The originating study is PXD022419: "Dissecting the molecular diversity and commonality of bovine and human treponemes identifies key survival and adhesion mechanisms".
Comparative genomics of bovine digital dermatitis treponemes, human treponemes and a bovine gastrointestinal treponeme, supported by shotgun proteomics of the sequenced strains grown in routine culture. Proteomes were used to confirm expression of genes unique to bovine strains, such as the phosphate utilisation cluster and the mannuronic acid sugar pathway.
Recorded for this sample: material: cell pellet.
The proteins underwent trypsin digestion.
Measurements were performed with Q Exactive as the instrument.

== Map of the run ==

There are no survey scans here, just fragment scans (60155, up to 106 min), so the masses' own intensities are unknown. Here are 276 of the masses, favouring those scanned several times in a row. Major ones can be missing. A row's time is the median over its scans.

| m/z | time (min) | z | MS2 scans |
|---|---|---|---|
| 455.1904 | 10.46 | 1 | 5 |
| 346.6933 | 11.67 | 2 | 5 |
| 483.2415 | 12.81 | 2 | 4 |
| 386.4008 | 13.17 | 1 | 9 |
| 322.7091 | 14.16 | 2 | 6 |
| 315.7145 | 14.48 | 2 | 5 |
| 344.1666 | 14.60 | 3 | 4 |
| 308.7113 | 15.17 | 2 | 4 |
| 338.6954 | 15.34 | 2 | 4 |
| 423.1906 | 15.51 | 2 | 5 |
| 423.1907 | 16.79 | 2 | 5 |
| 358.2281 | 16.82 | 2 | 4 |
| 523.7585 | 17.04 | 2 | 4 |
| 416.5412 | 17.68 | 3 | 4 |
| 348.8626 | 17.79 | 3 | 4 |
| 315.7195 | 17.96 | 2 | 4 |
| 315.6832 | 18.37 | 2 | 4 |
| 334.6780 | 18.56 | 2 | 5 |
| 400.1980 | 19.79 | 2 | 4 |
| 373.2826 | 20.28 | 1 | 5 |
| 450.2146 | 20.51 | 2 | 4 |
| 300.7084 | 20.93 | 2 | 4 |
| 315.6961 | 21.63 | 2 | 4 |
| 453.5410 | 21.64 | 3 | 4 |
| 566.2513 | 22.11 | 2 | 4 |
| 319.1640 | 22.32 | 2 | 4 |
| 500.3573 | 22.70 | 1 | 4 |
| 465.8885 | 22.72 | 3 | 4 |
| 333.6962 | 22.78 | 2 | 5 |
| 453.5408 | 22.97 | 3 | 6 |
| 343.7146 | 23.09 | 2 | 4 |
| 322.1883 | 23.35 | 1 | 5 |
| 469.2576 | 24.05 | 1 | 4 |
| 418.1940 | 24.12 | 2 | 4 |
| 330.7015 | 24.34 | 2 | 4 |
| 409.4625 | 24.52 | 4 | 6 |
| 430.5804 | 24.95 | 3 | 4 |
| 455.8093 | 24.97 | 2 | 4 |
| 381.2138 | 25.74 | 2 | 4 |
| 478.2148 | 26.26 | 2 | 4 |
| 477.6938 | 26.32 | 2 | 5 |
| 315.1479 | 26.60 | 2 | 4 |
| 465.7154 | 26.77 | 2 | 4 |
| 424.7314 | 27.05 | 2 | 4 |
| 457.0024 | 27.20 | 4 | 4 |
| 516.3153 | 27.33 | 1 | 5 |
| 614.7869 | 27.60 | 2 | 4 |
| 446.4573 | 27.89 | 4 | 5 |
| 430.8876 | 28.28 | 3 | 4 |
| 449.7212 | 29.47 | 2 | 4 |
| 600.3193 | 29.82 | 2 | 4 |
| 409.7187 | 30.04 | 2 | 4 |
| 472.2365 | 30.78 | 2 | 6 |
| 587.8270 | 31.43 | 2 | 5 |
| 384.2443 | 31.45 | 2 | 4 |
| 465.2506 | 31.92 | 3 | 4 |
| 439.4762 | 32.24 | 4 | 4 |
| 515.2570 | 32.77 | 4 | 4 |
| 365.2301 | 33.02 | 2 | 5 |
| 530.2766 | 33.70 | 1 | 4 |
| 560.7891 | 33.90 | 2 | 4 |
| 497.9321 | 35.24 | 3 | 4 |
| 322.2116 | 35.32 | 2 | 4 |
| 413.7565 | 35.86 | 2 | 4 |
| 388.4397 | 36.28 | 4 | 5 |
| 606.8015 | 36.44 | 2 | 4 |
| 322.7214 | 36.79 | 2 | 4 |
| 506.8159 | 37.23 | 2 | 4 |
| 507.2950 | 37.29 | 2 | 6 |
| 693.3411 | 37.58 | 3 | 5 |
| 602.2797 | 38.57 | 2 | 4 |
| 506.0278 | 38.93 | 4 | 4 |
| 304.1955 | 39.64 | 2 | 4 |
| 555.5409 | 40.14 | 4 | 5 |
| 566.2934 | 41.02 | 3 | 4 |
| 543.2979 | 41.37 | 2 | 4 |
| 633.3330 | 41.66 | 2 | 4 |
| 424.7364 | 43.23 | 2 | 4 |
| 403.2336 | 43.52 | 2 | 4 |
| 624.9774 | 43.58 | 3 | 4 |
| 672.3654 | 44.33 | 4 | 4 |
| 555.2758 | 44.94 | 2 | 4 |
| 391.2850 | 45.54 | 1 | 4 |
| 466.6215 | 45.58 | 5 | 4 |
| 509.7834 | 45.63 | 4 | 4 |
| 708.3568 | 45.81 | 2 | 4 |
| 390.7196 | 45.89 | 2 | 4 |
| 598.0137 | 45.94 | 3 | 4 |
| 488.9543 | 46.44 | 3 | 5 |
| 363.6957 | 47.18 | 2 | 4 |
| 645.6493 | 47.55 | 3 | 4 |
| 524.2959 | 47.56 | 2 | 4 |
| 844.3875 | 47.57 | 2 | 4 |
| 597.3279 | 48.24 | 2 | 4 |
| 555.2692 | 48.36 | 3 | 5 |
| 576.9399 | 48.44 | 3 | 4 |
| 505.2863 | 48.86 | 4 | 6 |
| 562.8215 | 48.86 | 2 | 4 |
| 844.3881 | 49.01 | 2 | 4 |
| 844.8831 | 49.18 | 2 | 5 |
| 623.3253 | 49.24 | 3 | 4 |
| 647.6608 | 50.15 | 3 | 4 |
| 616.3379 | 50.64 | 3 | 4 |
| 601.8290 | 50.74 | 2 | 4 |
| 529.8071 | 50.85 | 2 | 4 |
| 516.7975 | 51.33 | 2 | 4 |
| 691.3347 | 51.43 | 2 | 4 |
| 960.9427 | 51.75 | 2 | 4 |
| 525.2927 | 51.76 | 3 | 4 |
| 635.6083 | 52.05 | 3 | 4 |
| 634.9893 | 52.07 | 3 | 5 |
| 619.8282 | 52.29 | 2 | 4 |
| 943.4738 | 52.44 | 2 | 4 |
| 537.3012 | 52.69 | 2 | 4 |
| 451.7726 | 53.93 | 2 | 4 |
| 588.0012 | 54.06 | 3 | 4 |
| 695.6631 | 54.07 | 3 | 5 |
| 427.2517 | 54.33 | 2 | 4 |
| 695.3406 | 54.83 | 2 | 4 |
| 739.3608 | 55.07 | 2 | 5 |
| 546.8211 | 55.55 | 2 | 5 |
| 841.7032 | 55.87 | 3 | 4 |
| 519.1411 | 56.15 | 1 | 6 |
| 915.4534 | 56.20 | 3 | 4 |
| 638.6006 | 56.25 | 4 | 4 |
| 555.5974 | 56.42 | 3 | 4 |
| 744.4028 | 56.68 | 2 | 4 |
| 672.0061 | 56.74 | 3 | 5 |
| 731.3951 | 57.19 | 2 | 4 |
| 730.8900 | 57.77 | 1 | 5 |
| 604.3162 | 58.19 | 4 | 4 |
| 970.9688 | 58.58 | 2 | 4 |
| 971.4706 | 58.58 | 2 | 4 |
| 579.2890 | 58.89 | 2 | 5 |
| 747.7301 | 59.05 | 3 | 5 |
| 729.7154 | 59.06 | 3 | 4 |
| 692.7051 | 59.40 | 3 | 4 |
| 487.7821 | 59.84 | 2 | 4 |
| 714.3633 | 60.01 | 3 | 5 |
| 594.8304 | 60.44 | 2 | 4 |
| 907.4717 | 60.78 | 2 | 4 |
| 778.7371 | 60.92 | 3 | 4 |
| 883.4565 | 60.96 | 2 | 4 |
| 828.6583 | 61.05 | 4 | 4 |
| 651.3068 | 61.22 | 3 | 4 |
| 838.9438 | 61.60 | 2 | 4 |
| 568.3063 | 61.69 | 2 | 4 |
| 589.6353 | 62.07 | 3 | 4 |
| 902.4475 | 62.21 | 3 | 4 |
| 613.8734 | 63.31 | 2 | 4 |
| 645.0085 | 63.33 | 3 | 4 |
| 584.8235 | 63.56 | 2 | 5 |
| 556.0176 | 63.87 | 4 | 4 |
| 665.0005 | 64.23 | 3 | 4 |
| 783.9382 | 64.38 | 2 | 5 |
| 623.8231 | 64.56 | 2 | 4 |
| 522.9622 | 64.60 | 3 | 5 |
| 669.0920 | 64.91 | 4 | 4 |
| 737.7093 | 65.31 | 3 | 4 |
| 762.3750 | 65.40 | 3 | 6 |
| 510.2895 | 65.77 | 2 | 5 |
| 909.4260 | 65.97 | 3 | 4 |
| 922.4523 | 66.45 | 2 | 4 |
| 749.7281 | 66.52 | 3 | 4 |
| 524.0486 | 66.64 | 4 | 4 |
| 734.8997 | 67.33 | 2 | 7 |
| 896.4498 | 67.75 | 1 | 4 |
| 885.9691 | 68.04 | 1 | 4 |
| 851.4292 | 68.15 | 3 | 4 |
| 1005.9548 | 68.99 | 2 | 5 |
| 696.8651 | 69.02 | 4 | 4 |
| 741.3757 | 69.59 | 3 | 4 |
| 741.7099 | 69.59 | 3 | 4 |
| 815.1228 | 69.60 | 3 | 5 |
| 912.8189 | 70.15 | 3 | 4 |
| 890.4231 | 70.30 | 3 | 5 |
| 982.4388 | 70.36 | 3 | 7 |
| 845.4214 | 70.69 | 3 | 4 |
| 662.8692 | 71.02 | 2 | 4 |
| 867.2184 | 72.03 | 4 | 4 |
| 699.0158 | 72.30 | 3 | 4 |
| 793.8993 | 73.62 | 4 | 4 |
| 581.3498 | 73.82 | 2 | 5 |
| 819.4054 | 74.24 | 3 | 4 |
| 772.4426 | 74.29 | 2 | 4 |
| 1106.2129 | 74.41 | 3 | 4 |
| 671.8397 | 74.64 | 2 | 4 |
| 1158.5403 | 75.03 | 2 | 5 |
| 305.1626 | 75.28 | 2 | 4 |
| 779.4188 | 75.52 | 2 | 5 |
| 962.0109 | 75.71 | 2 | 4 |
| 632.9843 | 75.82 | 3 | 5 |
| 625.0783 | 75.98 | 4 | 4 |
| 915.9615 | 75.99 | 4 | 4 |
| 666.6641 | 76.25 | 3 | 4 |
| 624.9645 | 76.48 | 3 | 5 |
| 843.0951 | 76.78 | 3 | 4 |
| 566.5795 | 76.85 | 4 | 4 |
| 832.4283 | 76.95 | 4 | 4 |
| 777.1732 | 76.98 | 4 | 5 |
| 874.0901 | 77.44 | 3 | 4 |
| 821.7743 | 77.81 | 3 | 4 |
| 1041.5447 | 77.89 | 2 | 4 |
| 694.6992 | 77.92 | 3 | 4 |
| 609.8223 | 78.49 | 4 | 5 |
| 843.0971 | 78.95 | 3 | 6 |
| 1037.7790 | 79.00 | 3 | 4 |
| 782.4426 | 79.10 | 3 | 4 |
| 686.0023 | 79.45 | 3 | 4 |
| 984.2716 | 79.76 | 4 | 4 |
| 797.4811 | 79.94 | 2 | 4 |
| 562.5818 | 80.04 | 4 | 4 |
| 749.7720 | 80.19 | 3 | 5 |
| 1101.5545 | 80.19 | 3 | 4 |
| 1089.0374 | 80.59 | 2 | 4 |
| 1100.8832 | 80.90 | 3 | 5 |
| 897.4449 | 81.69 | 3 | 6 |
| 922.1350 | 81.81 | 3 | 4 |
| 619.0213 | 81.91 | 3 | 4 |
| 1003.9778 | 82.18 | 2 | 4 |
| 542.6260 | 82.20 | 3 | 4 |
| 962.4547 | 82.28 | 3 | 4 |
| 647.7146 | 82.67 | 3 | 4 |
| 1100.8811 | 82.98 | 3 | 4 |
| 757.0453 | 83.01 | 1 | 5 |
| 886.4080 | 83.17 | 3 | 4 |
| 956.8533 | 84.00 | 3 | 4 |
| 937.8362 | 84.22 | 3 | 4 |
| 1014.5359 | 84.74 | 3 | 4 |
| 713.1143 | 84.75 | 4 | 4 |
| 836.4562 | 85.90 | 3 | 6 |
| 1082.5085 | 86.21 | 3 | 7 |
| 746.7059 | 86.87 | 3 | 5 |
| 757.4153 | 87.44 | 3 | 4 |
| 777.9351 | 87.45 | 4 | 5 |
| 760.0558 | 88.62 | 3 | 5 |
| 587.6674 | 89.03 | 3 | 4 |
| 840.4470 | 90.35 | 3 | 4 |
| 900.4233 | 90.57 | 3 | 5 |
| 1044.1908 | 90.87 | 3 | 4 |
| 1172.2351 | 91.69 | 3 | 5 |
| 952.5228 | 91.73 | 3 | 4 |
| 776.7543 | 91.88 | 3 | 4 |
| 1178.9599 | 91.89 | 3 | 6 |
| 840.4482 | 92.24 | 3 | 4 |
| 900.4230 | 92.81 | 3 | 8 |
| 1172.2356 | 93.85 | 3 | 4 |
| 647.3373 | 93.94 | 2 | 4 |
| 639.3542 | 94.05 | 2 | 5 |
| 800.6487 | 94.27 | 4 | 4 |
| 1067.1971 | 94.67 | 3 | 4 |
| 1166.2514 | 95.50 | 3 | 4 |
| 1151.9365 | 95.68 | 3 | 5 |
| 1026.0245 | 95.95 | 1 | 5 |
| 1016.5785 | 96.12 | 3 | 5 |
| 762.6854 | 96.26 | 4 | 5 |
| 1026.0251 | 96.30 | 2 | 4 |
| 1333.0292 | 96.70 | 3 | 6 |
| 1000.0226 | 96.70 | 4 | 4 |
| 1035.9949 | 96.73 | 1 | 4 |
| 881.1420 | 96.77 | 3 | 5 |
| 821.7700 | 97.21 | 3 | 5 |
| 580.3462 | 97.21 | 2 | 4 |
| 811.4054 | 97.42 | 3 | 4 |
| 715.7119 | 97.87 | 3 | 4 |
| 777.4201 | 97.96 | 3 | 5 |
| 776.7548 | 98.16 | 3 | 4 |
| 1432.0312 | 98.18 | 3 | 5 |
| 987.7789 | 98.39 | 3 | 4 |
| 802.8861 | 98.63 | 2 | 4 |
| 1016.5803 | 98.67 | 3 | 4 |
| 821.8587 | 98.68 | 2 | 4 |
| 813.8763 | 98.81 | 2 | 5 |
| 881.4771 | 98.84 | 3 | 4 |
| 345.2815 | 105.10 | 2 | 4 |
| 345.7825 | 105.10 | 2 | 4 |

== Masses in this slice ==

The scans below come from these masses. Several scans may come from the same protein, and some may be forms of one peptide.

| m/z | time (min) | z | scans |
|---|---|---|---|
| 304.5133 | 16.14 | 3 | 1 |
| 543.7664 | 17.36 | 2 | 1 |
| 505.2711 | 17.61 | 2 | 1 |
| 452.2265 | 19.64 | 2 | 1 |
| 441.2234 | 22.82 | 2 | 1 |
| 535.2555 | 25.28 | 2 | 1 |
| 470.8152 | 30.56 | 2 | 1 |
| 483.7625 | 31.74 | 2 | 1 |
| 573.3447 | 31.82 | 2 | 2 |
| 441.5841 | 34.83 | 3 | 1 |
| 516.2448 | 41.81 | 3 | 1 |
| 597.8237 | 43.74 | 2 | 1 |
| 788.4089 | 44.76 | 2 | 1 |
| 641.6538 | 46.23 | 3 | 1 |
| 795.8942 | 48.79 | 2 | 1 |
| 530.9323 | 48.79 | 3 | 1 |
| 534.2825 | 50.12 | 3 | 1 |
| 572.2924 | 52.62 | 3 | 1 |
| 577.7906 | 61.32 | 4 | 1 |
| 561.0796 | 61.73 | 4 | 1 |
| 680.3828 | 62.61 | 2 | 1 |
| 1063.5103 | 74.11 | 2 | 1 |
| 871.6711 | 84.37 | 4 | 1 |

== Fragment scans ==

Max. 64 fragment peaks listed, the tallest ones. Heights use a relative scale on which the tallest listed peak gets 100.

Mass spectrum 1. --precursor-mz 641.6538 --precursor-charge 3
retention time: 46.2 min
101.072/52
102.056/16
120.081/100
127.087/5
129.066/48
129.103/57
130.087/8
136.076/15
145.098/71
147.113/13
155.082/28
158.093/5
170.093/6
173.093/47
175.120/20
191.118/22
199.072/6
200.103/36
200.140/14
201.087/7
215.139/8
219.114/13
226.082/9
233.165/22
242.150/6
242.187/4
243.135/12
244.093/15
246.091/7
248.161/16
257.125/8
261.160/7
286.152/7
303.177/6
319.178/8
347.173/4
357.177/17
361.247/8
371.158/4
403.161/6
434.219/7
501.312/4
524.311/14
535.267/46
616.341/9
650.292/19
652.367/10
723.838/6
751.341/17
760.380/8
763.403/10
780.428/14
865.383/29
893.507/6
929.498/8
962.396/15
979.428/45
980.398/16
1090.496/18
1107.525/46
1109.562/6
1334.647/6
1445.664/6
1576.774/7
Proposed peptide: GAAFLENLKNNTDTMQR [high, 99%]
Fragment annotation:
| m/z | ion |
|---|---|
| 101.072 | a2 |
| 102.056 | imm(E) |
| 120.081 | imm(F) |
| 129.066 | b2 |
| 158.093 | y1-NH3 |
| 175.120 | y1 |
| 191.118 | internal-AF-CO |
| 200.103 | b3 |
| 215.139 | internal-LE-CO |
| 219.114 | internal-AF |
| 226.082 | internal-EN-H2O |
| 233.165 | internal-FL-CO |
| 242.187 | internal-LK |
| 243.135 | internal-LE |
| 244.093 | internal-EN |
| 261.160 | internal-FL |
| 286.152 | y2-NH3 |
| 303.177 | y2 |
| 319.178 | a4 |
| 347.173 | b4 |
| 357.177 | internal-LEN |
| 434.219 | y3 |
| 535.267 | y4 |
| 650.292 | y5 |
| 723.838 | y12-NH3^2+ |
| 751.341 | y6 |
| 865.383 | y7 |
| 962.396 | y8-NH3 |
| 979.428 | y8 |
| 1090.496 | y9-NH3 |
| 1107.525 | y9 |
| 1334.647 | y11 |
| 1576.774 | y13 |
Probably mixed in: TAESLQQYLTK, charge 2, m/z 641.34; its peaks: y1 147.113, b2 173.093, y2 248.161, y3 361.247, y4 524.311, y5 652.367, y6 780.428, y7 893.507

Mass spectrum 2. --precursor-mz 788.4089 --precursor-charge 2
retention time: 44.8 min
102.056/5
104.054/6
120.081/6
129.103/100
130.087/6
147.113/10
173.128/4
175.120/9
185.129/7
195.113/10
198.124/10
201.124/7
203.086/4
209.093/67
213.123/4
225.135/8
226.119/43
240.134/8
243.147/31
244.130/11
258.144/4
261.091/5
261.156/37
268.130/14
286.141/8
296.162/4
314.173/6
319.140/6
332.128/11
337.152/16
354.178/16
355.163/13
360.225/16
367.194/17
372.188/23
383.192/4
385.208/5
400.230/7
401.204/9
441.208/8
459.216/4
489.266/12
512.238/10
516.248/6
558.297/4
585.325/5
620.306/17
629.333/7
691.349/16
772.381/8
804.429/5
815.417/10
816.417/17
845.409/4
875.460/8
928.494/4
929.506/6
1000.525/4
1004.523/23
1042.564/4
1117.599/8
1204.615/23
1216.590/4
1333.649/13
Proposed peptide: KNEKEYPDTNPLK [fairly high, 85%] or none of these [very low, 15%]
Fragment annotation:
| m/z | ion |
|---|---|
| 102.056 | imm(E) |
| 129.103 | y1-H2O |
| 130.087 | y1-NH3 |
| 147.113 | y1 |
| 225.135 | b2-H2O |
| 226.119 | b2-NH3 |
| 243.147 | b2 |
| 354.178 | b3-H2O |
| 355.163 | b3-NH3 |
| 372.188 | b3 |
| 629.333 | b5 |
| 1204.615 | y10 |
| 1333.649 | y11 |

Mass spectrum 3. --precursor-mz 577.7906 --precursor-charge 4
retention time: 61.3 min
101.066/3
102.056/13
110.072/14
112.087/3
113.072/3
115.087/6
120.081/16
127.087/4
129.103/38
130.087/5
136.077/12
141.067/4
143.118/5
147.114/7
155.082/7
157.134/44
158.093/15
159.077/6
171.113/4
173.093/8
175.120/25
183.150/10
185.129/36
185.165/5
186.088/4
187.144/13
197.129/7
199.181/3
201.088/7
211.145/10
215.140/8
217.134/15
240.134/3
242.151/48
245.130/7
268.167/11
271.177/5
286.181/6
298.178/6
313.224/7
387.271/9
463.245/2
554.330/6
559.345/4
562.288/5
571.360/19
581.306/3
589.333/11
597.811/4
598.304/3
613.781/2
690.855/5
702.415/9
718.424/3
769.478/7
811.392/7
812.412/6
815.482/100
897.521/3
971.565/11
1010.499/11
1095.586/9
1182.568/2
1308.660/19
Proposed peptide: NAEAEIEKIQEEITEYRDK [medium, 70%] or none of these [very low, 30%]
Fragment annotation:
| m/z | ion |
|---|---|
| 102.056 | imm(E) |
| 112.087 | imm(R-NH3) |
| 129.103 | y1-H2O |
| 130.087 | y1-NH3 |
| 136.077 | imm(Y) |
| 147.114 | y1 |
| 158.093 | a2 |
| 186.088 | b2 |
| 581.306 | y4 |
| 811.392 | y6 |
| 1182.568 | y9 |
Probably mixed in: IGAQHHTAHGLANALLISDVIR, charge 4, m/z 577.57; its peaks: b2 171.113, y1 175.120, b3 242.151, y3 387.271, y5 589.333, y6 702.415, b10 1010.499, b13 1308.660

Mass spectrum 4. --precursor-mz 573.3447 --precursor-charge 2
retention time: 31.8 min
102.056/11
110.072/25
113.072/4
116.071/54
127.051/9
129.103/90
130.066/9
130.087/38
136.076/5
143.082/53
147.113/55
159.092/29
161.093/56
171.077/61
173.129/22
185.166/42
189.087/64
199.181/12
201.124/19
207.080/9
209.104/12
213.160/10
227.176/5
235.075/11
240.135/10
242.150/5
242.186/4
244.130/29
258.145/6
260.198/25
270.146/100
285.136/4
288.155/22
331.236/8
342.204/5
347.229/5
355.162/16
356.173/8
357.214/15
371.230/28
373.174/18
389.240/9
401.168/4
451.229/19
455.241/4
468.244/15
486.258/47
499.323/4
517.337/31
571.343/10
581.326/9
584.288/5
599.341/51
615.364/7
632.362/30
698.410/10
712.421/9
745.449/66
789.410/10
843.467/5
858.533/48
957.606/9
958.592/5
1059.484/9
Proposed peptide: STVILDKEIK [high, 99%]
Fragment annotation:
| m/z | ion |
|---|---|
| 102.056 | imm(E) |
| 129.103 | y1-H2O |
| 130.087 | y1-NH3 |
| 147.113 | y1 |
| 161.093 | a2 |
| 171.077 | b2-H2O |
| 173.129 | internal-TV-CO |
| 185.166 | internal-VI-CO |
| 189.087 | b2 |
| 199.181 | internal-IL-CO |
| 201.124 | internal-TV |
| 213.160 | internal-VI |
| 227.176 | internal-IL |
| 240.135 | internal-KE-H2O |
| 242.186 | y2-H2O |
| 244.130 | internal-DK |
| 258.145 | internal-KE |
| 260.198 | y2 |
| 270.146 | b3-H2O |
| 288.155 | b3 |
| 342.204 | internal-ILD |
| 355.162 | internal-DKE-H2O |
| 357.214 | internal-LDK |
| 371.230 | y3-H2O |
| 373.174 | internal-DKE |
| 389.240 | y3 |
| 486.258 | internal-LDKE |
| 499.323 | y4-H2O |
| 517.337 | y4 |
| 632.362 | y5 |
| 745.449 | y6 |
| 858.533 | y7 |
| 957.606 | y8 |

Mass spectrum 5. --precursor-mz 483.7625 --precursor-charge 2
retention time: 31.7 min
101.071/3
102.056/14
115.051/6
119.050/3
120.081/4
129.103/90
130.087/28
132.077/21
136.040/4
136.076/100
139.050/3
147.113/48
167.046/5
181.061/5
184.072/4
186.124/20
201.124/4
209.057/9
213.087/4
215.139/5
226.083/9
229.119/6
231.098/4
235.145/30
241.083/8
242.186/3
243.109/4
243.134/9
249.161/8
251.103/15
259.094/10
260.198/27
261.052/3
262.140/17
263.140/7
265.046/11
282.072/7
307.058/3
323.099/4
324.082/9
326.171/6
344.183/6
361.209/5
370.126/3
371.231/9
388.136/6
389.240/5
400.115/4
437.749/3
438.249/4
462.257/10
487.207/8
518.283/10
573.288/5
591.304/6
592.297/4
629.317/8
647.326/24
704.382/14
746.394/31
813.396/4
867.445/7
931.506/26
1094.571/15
Proposed peptide: VYIETVDK [high, 99%]
Fragment annotation:
| m/z | ion |
|---|---|
| 102.056 | imm(E) |
| 129.103 | y1-H2O |
| 130.087 | y1-NH3 |
| 136.076 | imm(Y) |
| 147.113 | y1 |
| 235.145 | a2 |
| 262.140 | y2 |
| 263.140 | b2 |
| 344.183 | y3-NH3 |
| 361.209 | y3 |
| 462.257 | y4 |
| 573.288 | y5-H2O |
| 591.304 | y5 |
| 704.382 | y6 |
| 867.445 | y7 |
Probably mixed in: NQDYGKVEEEIK, charge 3, m/z 484.57; its peaks: b2 243.109, y2 260.198, y3 389.240, y4 518.283, y5 647.326, y6 746.394, y8 931.506, y9 1094.571

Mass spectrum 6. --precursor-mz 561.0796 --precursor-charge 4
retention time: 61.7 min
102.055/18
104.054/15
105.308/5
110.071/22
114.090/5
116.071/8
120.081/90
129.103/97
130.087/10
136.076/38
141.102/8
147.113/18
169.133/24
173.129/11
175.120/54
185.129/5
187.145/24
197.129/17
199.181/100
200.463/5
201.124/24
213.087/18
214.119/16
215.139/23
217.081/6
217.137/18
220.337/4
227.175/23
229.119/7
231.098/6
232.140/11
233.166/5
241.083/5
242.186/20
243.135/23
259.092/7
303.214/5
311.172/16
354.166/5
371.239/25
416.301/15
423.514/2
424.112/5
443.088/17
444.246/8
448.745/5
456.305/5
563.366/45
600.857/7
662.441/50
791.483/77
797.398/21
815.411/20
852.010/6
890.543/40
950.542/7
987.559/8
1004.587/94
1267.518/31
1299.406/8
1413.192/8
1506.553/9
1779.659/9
Proposed peptide: IIEELKTVDPVNVEVFLKR [high, 99%]
Fragment annotation:
| m/z | ion |
|---|---|
| 102.055 | imm(E) |
| 120.081 | imm(F) |
| 169.133 | internal-PV-CO |
| 173.129 | internal-TV-CO |
| 175.120 | y1 |
| 197.129 | internal-PV |
| 199.181 | a2 |
| 201.124 | internal-TV |
| 213.087 | internal-DP |
| 214.119 | internal-VN |
| 215.139 | internal-IE-CO |
| 227.175 | b2 |
| 229.119 | internal-VE |
| 231.098 | internal-EE-CO |
| 241.083 | internal-EE-H2O |
| 242.186 | internal-LK |
| 243.135 | internal-IE |
| 259.092 | internal-EE |
| 303.214 | y2 |
| 311.172 | internal-PVN |
| 416.301 | y3 |
| 444.246 | internal-KTVD |
| 563.366 | y4 |
| 600.857 | y10^2+ |
| 662.441 | y5 |
| 791.483 | y6 |
| 890.543 | y7 |
| 987.559 | y8-NH3 |
| 1004.587 | y8 |

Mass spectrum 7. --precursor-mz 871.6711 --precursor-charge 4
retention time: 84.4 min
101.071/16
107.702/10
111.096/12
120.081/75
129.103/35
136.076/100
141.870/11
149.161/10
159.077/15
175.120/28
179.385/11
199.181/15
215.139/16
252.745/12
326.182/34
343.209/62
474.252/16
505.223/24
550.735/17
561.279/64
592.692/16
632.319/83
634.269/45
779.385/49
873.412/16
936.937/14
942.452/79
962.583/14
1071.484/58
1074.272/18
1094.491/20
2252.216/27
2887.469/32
Proposed peptide: MMNKEPVGEEEKDLLEDAQILEYFASMPAR [fairly high, 90%]
Fragment annotation:
| m/z | ion |
|---|---|
| 101.071 | imm(Q) |
| 120.081 | imm(F) |
| 136.076 | imm(Y) |
| 159.077 | internal-AS |
| 175.120 | y1 |
| 326.182 | y3-NH3 |
| 343.209 | y3 |
| 474.252 | y4 |
| 505.223 | b4 |
| 561.279 | y5 |
| 632.319 | y6 |
| 634.269 | b5 |
| 779.385 | y7 |
| 936.937 | b16^2+ |
| 942.452 | y8 |
| 1071.484 | y9 |

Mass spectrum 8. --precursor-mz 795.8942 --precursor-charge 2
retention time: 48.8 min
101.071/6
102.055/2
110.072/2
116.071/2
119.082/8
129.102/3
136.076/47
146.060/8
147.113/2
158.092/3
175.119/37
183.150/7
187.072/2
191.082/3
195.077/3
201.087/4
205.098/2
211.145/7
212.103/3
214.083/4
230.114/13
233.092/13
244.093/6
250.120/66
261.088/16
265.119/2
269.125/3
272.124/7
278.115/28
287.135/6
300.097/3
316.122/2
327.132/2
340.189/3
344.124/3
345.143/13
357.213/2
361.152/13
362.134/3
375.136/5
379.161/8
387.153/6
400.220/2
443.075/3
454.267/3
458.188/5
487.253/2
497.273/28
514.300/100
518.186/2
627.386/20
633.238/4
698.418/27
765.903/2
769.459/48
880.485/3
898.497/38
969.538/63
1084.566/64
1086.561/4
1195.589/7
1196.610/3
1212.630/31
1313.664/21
Proposed peptide: NYTQDAEAAIPLER [high, 99%]
Fragment annotation:
| m/z | ion |
|---|---|
| 101.071 | imm(Q) |
| 102.055 | imm(E) |
| 136.076 | imm(Y) |
| 158.092 | y1-NH3 |
| 175.119 | y1 |
| 183.150 | internal-IP-CO |
| 187.072 | internal-DA |
| 201.087 | internal-AE |
| 211.145 | internal-IP |
| 212.103 | internal-TQ-H2O |
| 230.114 | internal-TQ |
| 244.093 | internal-QD |
| 250.120 | a2 |
| 261.088 | b2-NH3 |
| 265.119 | internal-YT |
| 272.124 | internal-AEA |
| 278.115 | b2 |
| 287.135 | y2-NH3 |
| 327.132 | internal-TQD-H2O |
| 340.189 | internal-PLE |
| 345.143 | internal-TQD |
| 361.152 | b3-H2O |
| 362.134 | b3-NH3 |
| 379.161 | b3 |
| 387.153 | internal-DAEA |
| 400.220 | y3-NH3 |
| 497.273 | y4-NH3 |
| 514.300 | y4 |
| 627.386 | y5 |
| 698.418 | y6 |
| 769.459 | y7 |
| 880.485 | y8-H2O |
| 898.497 | y8 |
| 969.538 | y9 |
| 1084.566 | y10 |
| 1195.589 | y11-NH3 |
| 1212.630 | y11 |
| 1313.664 | y12 |

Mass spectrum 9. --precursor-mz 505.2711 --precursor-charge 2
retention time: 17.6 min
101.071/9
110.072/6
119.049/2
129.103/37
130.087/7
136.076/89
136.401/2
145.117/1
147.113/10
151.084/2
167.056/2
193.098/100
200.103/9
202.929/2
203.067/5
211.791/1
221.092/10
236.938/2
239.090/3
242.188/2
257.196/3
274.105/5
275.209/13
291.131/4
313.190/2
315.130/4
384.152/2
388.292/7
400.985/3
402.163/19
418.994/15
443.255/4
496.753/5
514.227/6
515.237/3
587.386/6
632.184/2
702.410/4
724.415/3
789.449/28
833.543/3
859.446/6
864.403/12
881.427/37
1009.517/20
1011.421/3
Proposed peptide: GYSDAQIKK [high, 99%]
Fragment annotation:
| m/z | ion |
|---|---|
| 101.071 | imm(Q) |
| 129.103 | y1-H2O |
| 130.087 | y1-NH3 |
| 136.076 | imm(Y) |
| 147.113 | y1 |
| 193.098 | a2 |
| 200.103 | internal-AQ |
| 203.067 | internal-SD |
| 221.092 | b2 |
| 242.188 | internal-IK |
| 257.196 | y2-H2O |
| 274.105 | internal-SDA |
| 275.209 | y2 |
| 313.190 | internal-AQI |
| 315.130 | internal-DAQ |
| 388.292 | y3 |
| 402.163 | internal-SDAQ |
| 496.753 | precursor-NH3^2+ |
| 587.386 | y5 |
| 702.410 | y6 |
| 789.449 | y7 |

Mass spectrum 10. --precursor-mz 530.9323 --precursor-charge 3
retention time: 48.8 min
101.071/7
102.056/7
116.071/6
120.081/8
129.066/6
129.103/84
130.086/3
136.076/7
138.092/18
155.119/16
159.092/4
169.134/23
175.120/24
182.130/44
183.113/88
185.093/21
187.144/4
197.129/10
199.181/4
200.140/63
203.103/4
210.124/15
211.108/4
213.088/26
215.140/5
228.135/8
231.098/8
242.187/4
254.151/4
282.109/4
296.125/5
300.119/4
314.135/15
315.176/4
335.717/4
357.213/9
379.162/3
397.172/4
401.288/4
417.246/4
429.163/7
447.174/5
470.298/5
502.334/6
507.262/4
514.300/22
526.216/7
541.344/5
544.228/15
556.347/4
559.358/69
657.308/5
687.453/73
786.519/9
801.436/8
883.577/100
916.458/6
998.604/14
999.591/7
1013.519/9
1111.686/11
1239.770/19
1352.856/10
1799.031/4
Same neutral mass as scan 8, in a different charge state and at about the same time. Recurring here: scan 8's b3, y1 and y4.
Proposed peptide: NYTQDAEAAIPLER [fairly high, 90%]
Fragment annotation:
| m/z | ion |
|---|---|
| 101.071 | imm(Q) |
| 102.056 | imm(E) |
| 136.076 | imm(Y) |
| 175.120 | y1 |
| 379.162 | b3 |
| 417.246 | y3 |
| 514.300 | y4 |
Probably mixed in: QVPDTTEIKLDPVKGTLIR, charge 4, m/z 531.56; its peaks: b2 228.135, y3 401.288, y4 502.334, y5 559.358, y6 687.453, y7 786.519, y8 883.577, y9 998.604, y10 1111.686, y11 1239.770, y12 1352.856, y16 1799.031

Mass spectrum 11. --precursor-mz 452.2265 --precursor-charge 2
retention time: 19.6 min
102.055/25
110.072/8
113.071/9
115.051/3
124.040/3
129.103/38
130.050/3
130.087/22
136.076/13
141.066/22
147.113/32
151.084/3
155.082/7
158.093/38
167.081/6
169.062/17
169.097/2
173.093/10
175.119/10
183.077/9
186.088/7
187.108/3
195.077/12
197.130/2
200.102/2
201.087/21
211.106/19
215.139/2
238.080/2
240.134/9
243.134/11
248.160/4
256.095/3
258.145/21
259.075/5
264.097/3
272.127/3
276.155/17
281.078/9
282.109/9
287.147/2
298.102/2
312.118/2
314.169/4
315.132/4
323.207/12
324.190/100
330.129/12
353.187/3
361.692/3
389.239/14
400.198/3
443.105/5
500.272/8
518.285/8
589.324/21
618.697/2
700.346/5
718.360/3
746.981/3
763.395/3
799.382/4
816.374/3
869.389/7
Proposed peptide: NAEAEIEK [high, 99%]
Fragment annotation:
| m/z | ion |
|---|---|
| 102.055 | imm(E) |
| 129.103 | y1-H2O |
| 130.087 | y1-NH3 |
| 147.113 | y1 |
| 158.093 | a2 |
| 169.062 | b2-NH3 |
| 186.088 | b2 |
| 258.145 | y2-H2O |
| 272.127 | internal-AEA |
| 276.155 | y2 |
| 298.102 | b3-NH3 |
| 312.118 | internal-EAE-H2O |
| 315.132 | b3 |
| 330.129 | internal-EAE |
| 389.239 | y3 |
| 500.272 | y4-H2O |
| 518.285 | y4 |
| 589.324 | y5 |
| 700.346 | y6-H2O |
| 718.360 | y6 |

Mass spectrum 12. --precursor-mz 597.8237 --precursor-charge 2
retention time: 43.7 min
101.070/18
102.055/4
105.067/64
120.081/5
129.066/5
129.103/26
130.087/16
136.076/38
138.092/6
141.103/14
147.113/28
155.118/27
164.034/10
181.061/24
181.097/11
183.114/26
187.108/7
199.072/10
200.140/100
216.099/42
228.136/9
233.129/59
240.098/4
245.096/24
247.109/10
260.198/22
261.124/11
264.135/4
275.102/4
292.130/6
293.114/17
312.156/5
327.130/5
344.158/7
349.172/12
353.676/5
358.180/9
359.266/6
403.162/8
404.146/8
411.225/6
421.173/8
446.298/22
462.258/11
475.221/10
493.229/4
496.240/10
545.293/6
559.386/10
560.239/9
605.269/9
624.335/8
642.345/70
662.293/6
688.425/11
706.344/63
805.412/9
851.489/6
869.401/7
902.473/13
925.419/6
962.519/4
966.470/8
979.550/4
Proposed peptide: SQQYEISVLK [high, 99%]
Fragment annotation:
| m/z | ion |
|---|---|
| 101.070 | imm(Q) |
| 102.055 | imm(E) |
| 129.103 | y1-H2O |
| 130.087 | y1-NH3 |
| 136.076 | imm(Y) |
| 147.113 | y1 |
| 199.072 | b2-NH3 |
| 216.099 | b2 |
| 260.198 | y2 |
| 327.130 | b3-NH3 |
| 344.158 | b3 |
| 359.266 | y3 |
| 403.162 | internal-QYE-H2O |
| 421.173 | internal-QYE |
| 446.298 | y4 |
| 493.229 | internal-YEIS |
| 559.386 | y5 |
| 688.425 | y6 |
| 851.489 | y7 |
| 962.519 | y8-NH3 |
| 979.550 | y8 |

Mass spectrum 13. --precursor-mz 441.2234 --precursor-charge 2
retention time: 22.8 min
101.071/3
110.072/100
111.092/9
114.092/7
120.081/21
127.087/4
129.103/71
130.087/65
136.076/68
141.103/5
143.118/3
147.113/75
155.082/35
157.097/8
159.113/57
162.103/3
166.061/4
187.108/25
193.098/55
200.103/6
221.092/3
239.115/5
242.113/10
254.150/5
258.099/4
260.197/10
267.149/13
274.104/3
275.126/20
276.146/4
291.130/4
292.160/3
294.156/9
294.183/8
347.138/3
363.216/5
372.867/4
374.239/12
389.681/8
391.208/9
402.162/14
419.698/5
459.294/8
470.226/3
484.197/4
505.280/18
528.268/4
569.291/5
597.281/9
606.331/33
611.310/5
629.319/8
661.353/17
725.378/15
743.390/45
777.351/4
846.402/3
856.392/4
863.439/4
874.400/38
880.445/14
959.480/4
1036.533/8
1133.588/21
Compared with scan 9, the neutral mass is about 128.10 Da lighter. Recurring here: scan 9's b2 and y1. Moved by the same mass: that scan's y3 to 260.197 (y2 here), y5 to 459.294 (y4 here), y7 to 661.353 (y6 here).
Proposed peptide: GYSDAQIK [fairly high, 90%]
Fragment annotation:
| m/z | ion |
|---|---|
| 101.071 | imm(Q) |
| 129.103 | y1-H2O |
| 130.087 | y1-NH3 |
| 136.076 | imm(Y) |
| 147.113 | y1 |
| 193.098 | a2 |
| 221.092 | b2 |
| 260.197 | y2 |
| 274.104 | internal-SDA |
| 402.162 | internal-SDAQ |
| 459.294 | y4 |
| 661.353 | y6 |
Probably mixed in: VSPGVHHTMGGIK, charge 3, m/z 440.57; its peaks: b2 187.108, y4 374.239, y5 505.280, y6 606.331, y7 743.390, y8 880.445, y10 1036.533, y11 1133.588

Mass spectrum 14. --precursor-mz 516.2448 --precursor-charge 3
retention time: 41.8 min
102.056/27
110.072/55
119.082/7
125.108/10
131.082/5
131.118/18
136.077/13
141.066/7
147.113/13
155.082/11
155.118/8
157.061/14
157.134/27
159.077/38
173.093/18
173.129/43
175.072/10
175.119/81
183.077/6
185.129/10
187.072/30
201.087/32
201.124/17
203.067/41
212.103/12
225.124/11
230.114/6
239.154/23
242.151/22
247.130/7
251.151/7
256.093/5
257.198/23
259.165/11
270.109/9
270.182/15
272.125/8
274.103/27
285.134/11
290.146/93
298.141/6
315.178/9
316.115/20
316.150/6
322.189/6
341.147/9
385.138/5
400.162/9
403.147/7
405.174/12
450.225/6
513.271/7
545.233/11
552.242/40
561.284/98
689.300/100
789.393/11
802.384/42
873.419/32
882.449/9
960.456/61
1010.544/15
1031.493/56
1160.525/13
Proposed peptide: LSDAEASALHFDDR [high, 99%]
Fragment annotation:
| m/z | ion |
|---|---|
| 102.056 | imm(E) |
| 110.072 | imm(H) |
| 131.082 | internal-AS-CO |
| 141.066 | internal-AS-H2O |
| 157.134 | internal-AL-CO |
| 159.077 | internal-AS |
| 173.093 | internal-AE-CO |
| 173.129 | a2 |
| 175.072 | internal-SD-CO |
| 175.119 | y1 |
| 183.077 | internal-AE-H2O |
| 185.129 | internal-AL |
| 187.072 | internal-DA |
| 201.087 | internal-AE |
| 201.124 | b2 |
| 203.067 | internal-SD |
| 212.103 | internal-ASA-H2O |
| 230.114 | internal-ASA |
| 251.151 | internal-LH |
| 256.093 | internal-SDA-H2O |
| 272.125 | internal-AEA |
| 274.103 | internal-SDA |
| 285.134 | internal-HF |
| 290.146 | y2 |
| 298.141 | b3-H2O |
| 316.115 | internal-DAE |
| 316.150 | b3 |
| 322.189 | internal-ALH |
| 400.162 | internal-HFD |
| 403.147 | internal-SDAE |
| 405.174 | y3 |
| 552.242 | y4 |
| 689.300 | y5 |
| 802.384 | y6 |
| 873.419 | y7 |
| 960.456 | y8 |
| 1031.493 | y9 |
| 1160.525 | y10 |

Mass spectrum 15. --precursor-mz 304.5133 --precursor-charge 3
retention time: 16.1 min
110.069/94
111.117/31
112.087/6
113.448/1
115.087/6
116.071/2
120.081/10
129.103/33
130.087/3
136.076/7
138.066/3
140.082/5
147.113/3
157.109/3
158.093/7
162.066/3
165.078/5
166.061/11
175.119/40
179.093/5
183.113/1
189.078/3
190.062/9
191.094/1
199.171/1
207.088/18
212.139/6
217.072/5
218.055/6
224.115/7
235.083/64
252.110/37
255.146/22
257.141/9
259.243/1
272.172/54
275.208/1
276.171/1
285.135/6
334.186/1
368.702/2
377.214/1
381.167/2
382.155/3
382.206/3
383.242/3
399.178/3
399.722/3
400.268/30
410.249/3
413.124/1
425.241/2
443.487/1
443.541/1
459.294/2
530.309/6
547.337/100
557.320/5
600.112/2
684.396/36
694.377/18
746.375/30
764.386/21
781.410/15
Proposed peptide: INHFKPR [high, 99%]
Fragment annotation:
| m/z | ion |
|---|---|
| 110.069 | imm(H) |
| 112.087 | imm(R-NH3) |
| 120.081 | imm(F) |
| 157.109 | y1-H2O |
| 158.093 | y1-NH3 |
| 175.119 | y1 |
| 224.115 | internal-NH-CO |
| 252.110 | internal-NH |
| 255.146 | y2-NH3 |
| 257.141 | internal-HF-CO |
| 272.172 | y2 |
| 276.171 | internal-FK |
| 285.135 | internal-HF |
| 334.186 | y5-NH3^2+ |
| 383.242 | y3-NH3 |
| 399.178 | internal-NHF |
| 399.722 | y6^2+ |
| 400.268 | y3 |
| 530.309 | y4-NH3 |
| 547.337 | y4 |
| 684.396 | y5 |
| 781.410 | y6-NH3 |

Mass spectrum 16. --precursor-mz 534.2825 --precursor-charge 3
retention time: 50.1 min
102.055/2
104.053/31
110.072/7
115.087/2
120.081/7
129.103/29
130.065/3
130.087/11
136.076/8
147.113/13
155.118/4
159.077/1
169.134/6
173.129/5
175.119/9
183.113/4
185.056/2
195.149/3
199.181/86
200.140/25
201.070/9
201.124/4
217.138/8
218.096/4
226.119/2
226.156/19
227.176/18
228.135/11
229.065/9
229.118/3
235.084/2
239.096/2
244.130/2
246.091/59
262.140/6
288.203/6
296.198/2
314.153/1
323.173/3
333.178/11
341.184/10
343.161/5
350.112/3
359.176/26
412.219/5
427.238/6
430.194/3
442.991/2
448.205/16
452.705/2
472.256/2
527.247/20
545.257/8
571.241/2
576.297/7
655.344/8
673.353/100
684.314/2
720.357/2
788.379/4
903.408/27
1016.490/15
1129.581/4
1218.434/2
Proposed peptide: LIMNLIDDPKDADK [high, 99%]
Fragment annotation:
| m/z | ion |
|---|---|
| 104.053 | imm(M) |
| 129.103 | y1-H2O |
| 130.087 | y1-NH3 |
| 147.113 | y1 |
| 199.181 | a2 |
| 200.140 | internal-NL-CO |
| 201.124 | internal-ID-CO |
| 218.096 | internal-MN-CO |
| 226.156 | internal-PK |
| 227.176 | b2 |
| 228.135 | internal-NL |
| 229.118 | internal-ID |
| 244.130 | y2-H2O |
| 246.091 | internal-MN |
| 262.140 | y2 |
| 333.178 | y3 |
| 341.184 | internal-DPK |
| 359.176 | internal-IMN |
| 412.219 | internal-PKDA |
| 430.194 | y4-H2O |
| 448.205 | y4 |
| 472.256 | b4 |
| 527.247 | internal-PKDAD |
| 576.297 | y5 |
| 655.344 | y6-H2O |
| 673.353 | y6 |
| 788.379 | y7 |
| 903.408 | y8 |
| 1016.490 | y9 |
| 1129.581 | y10 |

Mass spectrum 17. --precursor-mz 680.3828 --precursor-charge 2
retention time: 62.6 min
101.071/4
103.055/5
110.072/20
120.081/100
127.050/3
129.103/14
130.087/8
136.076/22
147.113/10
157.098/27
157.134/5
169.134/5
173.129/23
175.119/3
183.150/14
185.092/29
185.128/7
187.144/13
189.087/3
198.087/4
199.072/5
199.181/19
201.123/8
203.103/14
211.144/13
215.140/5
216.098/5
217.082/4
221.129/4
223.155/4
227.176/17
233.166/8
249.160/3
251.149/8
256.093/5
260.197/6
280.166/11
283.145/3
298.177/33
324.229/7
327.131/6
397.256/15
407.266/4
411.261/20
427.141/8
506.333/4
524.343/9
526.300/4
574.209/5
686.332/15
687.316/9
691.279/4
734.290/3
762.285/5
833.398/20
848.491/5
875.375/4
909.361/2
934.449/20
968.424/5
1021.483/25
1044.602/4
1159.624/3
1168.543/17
Proposed peptide: TVDPVNVEVFLK [high, 99%]
Fragment annotation:
| m/z | ion |
|---|---|
| 120.081 | imm(F) |
| 129.103 | y1-H2O |
| 130.087 | y1-NH3 |
| 147.113 | y1 |
| 173.129 | a2 |
| 201.123 | b2 |
| 260.197 | y2 |
| 407.266 | y3 |
| 506.333 | y4 |
| 848.491 | y7 |
| 1044.602 | y9 |
| 1159.624 | y10 |
Probably mixed in: SPILIAGSEFSTFC[+57.0215]EHLK, charge 3, m/z 679.35; its peaks: b2 185.092, b3 298.177, y3 397.256, b4 411.261, b5 524.343, y4 526.300, y5 686.332, y6 833.398, y7 934.449, y8 1021.483, y9 1168.543

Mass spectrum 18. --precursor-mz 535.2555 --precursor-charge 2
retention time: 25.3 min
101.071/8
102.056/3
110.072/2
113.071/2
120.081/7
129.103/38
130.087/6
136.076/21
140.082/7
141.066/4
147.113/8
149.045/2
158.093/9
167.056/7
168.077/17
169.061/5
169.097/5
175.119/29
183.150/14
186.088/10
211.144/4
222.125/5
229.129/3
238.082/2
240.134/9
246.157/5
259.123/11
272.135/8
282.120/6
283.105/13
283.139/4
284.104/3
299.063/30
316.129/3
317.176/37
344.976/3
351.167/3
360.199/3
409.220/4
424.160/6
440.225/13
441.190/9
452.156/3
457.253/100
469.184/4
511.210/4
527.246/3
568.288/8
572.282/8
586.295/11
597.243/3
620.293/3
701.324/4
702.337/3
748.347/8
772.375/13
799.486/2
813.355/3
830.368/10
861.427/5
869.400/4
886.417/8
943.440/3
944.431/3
Proposed peptide: [-17.0265]-QKEEYYAR [high, 99%]
Fragment annotation:
| m/z | ion |
|---|---|
| 101.071 | imm(Q) |
| 102.056 | imm(E) |
| 136.076 | imm(Y) |
| 158.093 | y1-NH3 |
| 175.119 | y1 |
| 222.125 | b2-H2O |
| 229.129 | y2-NH3 |
| 240.134 | b2 |
| 246.157 | y2 |
| 351.167 | y5^2+ |
| 409.220 | y3 |
| 572.282 | y4 |
| 701.324 | y5 |
| 830.368 | y6 |

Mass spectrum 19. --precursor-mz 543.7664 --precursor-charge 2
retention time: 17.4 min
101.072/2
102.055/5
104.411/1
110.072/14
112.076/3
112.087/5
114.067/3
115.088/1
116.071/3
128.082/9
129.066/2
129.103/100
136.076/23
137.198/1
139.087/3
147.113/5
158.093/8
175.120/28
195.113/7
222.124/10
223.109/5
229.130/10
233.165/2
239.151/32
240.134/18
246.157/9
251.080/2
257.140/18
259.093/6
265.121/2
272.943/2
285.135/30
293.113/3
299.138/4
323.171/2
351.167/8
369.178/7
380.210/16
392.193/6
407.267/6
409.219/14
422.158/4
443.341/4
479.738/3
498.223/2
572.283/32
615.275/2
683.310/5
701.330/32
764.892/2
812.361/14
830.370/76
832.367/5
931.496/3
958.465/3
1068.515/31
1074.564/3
Against scan 18, the neutral mass is about 17.02 Da heavier. Recurring here: that scan's y1, y2, y3, y4, y5, y5^2+ and y6.
Proposed peptide: QKEEYYAR [high, 99%]
Fragment annotation:
| m/z | ion |
|---|---|
| 101.072 | a1 |
| 102.055 | imm(E) |
| 112.087 | imm(R-NH3) |
| 136.076 | imm(Y) |
| 158.093 | y1-NH3 |
| 175.120 | y1 |
| 229.130 | y2-NH3 |
| 239.151 | b2-H2O |
| 240.134 | b2-NH3 |
| 246.157 | y2 |
| 259.093 | internal-EE |
| 265.121 | internal-EY-CO |
| 293.113 | internal-EY |
| 351.167 | y5^2+ |
| 369.178 | b3-NH3 |
| 392.193 | y3-NH3 |
| 409.219 | y3 |
| 422.158 | internal-EEY |
| 479.738 | y7^2+ |
| 498.223 | b4-NH3 |
| 572.283 | y4 |
| 683.310 | y5-H2O |
| 701.330 | y5 |
| 812.361 | y6-H2O |
| 830.370 | y6 |
| 958.465 | y7 |

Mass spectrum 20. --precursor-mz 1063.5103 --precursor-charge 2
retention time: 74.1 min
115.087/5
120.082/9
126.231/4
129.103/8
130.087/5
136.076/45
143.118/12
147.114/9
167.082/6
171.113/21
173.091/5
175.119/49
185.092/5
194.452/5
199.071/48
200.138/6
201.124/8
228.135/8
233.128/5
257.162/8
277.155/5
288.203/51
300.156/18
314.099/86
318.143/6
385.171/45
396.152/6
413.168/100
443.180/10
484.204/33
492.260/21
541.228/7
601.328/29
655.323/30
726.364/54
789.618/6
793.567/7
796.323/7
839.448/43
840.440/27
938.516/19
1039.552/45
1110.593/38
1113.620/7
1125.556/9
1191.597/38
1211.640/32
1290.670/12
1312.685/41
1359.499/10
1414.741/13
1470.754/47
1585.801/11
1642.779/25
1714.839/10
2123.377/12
Proposed peptide: unidentified

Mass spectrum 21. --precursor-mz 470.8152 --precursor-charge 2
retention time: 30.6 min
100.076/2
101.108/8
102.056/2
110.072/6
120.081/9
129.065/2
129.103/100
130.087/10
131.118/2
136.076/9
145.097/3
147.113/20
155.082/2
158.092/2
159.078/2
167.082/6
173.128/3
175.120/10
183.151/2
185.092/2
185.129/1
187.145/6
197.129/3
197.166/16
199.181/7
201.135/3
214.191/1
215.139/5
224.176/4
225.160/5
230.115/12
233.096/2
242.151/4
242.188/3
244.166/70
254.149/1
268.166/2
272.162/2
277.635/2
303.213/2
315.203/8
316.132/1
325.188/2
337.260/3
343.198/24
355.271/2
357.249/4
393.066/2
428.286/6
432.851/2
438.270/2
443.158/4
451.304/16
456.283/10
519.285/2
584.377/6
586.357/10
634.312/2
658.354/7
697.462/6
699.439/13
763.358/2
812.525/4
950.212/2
Proposed peptide: KLITGALPK [high, 99%]
Fragment annotation:
| m/z | ion |
|---|---|
| 101.108 | a1 |
| 129.103 | y1-H2O |
| 130.087 | y1-NH3 |
| 147.113 | y1 |
| 214.191 | a2 |
| 224.176 | b2-H2O |
| 225.160 | b2-NH3 |
| 230.115 | internal-TGA |
| 242.151 | internal-GAL |
| 242.188 | b2 |
| 244.166 | y2 |
| 254.149 | internal-ITG-H2O |
| 272.162 | internal-ITG |
| 337.260 | b3-H2O |
| 343.198 | internal-ITGA |
| 355.271 | b3 |
| 357.249 | y3 |
| 428.286 | y4 |
| 584.377 | b6 |
| 586.357 | y6 |
| 697.462 | b7 |
| 699.439 | y7 |
| 812.525 | y8 |

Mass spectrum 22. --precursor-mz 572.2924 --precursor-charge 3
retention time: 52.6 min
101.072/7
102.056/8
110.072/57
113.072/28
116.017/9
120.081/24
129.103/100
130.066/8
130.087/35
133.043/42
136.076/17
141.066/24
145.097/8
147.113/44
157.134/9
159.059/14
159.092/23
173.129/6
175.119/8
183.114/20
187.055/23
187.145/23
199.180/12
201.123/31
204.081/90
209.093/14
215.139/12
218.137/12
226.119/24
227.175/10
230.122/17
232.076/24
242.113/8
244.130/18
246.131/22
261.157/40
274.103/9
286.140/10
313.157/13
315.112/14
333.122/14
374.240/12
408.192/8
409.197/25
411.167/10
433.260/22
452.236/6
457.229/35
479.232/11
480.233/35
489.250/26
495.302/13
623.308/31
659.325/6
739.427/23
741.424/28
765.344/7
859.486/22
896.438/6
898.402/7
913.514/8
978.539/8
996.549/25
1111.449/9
Proposed peptide: C[+57.0215]ATLSWHSADVLLNK [high, 99%]
Fragment annotation:
| m/z | ion |
|---|---|
| 110.072 | imm(H) |
| 129.103 | y1-H2O |
| 130.087 | y1-NH3 |
| 133.043 | a1 |
| 147.113 | y1 |
| 159.092 | imm(W) |
| 204.081 | a2 |
| 232.076 | b2 |
| 244.130 | y2-NH3 |
| 261.157 | y2 |
| 274.103 | internal-SAD |
| 286.140 | internal-ADV |
| 315.112 | b3-H2O |
| 333.122 | b3 |
| 374.240 | y3 |
| 859.486 | y8 |
| 978.539 | y9-H2O |
| 996.549 | y9 |

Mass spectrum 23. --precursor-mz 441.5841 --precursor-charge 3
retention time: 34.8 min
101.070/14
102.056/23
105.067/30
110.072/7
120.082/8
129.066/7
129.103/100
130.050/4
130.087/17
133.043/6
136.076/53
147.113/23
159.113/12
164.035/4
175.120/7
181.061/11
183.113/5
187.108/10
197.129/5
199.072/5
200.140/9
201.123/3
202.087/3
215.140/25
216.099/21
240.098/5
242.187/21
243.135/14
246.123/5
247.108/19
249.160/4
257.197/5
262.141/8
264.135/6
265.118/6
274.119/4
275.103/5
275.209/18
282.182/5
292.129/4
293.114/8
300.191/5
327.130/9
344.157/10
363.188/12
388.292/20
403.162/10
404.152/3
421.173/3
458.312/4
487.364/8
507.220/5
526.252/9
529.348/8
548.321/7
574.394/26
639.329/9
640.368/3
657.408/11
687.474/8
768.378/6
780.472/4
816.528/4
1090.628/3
Against scan 12, this peptide measures about 128.10 Da heavier. The peaks in common include scan 12's b2, b3 and y1. Shifted by that mass: scan 12's y2 to 388.292 (y3 here), y3 to 487.364 (y4 here), y4 to 574.394 (y5 here), y5 to 687.474 (y6 here), y6 to 816.528 (y7 here).
Proposed peptide: SQQYEISVLKK [high, 99%]
Fragment annotation:
| m/z | ion |
|---|---|
| 101.070 | imm(Q) |
| 102.056 | imm(E) |
| 129.103 | y1-H2O |
| 130.087 | y1-NH3 |
| 136.076 | imm(Y) |
| 147.113 | y1 |
| 199.072 | b2-NH3 |
| 216.099 | b2 |
| 257.197 | y2-H2O |
| 275.209 | y2 |
| 282.182 | internal-ISV-H2O |
| 300.191 | internal-ISV |
| 327.130 | b3-NH3 |
| 344.157 | b3 |
| 388.292 | y3 |
| 403.162 | internal-QYE-H2O |
| 421.173 | internal-QYE |
| 487.364 | y4 |
| 507.220 | b4 |
| 574.394 | y5 |
| 687.474 | y6 |
| 816.528 | y7 |
| 1090.628 | y9-NH3 |

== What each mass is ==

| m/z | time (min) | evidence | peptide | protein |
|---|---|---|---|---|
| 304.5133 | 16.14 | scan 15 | INHFKPR | MinD/ParA family protein (A0A0B7GVC9) |
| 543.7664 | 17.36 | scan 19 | QKEEYYAR | ATPase (A0A0B7GVU4) |
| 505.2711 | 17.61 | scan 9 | GYSDAQIKK | ATPase (A0A0B7GVU4) |
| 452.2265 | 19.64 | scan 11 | NAEAEIEK | ATPase (A0A0B7GVU4) |
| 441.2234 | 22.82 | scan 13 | GYSDAQIK | ATPase (A0A0B7GVU4) |
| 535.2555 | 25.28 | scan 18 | [-17.0265]-QKEEYYAR | ATPase (A0A0B7GVU4) |
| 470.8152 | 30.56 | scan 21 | KLITGALPK | ATPase (A0A0B7GVU4) |
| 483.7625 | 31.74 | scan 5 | VYIETVDK | ATPase (A0A0B7GVU4) |
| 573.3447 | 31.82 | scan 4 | STVILDKEIK | ATPase (A0A0B7GVU4) |
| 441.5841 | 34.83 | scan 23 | SQQYEISVLKK | MinD/ParA family protein (A0A0B7GVC9) |
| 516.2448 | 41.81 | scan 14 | LSDAEASALHFDDR | ATPase (A0A0B7GVU4) |
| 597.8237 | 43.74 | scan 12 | SQQYEISVLK | MinD/ParA family protein (A0A0B7GVC9) |
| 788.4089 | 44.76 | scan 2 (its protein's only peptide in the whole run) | KNEKEYPDTNPLK | AAA+-type ATPase, SpoVK/Ycf46/Vps4 family (A0A1I3LNV4) (rests on one peptide) |
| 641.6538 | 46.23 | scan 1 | GAAFLENLKNNTDTMQR | MinD/ParA family protein (A0A0B7GVC9) |
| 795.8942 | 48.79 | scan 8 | NYTQDAEAAIPLER | ATPase (A0A0B7GVU4) |
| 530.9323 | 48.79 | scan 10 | NYTQDAEAAIPLER | ATPase (A0A0B7GVU4) |
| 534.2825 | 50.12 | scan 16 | LIMNLIDDPKDADK | MinD/ParA family protein (A0A0B7GVC9) |
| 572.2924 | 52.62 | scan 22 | C[+57.0215]ATLSWHSADVLLNK | SUF system FeS assembly protein, NifU family (A0A0B7GW79) |
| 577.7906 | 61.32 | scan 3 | NAEAEIEKIQEEITEYRDK (uncertain) | ATPase (A0A0B7GVU4), if the peptide is right |
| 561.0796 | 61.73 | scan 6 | IIEELKTVDPVNVEVFLKR | MinD/ParA family protein (A0A0B7GVC9) |
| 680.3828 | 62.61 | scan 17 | TVDPVNVEVFLK | MinD/ParA family protein (A0A0B7GVC9) |
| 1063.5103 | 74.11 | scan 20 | unlabelled | - |
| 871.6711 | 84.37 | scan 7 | MMNKEPVGEEEKDLLEDAQILEYFASMPAR | SUF system FeS assembly protein, NifU family (A0A0B7GW79) |

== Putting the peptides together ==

- Scans 1, 6, 12, 15, 16, 17 and 23: 7 peptides of MinD/ParA family protein (FUT82_06140, A0A0B7GVC9, Treponema phagedenis). These scans cover residues 173-189, 195-234 and 352-362 of its 381 residues.
- Scans 4, 5, 8, 9, 10, 11, 13, 14, 18, 19 and 21: 9 peptides of ATPase (FUT82_06425, A0A0B7GVU4, Treponema phagedenis). These scans cover residues 6-15, 28-35, 50-57, 61-74, 128-144 and 153-174 of its 208 residues. Scan 3 may belong here too.
- Scans 7 and 22: 2 peptides of SUF system FeS assembly protein, NifU family (FUT82_16930, A0A0B7GW79, Treponema phagedenis). These scans cover residues 95-124 and 127-141 of its 143 residues.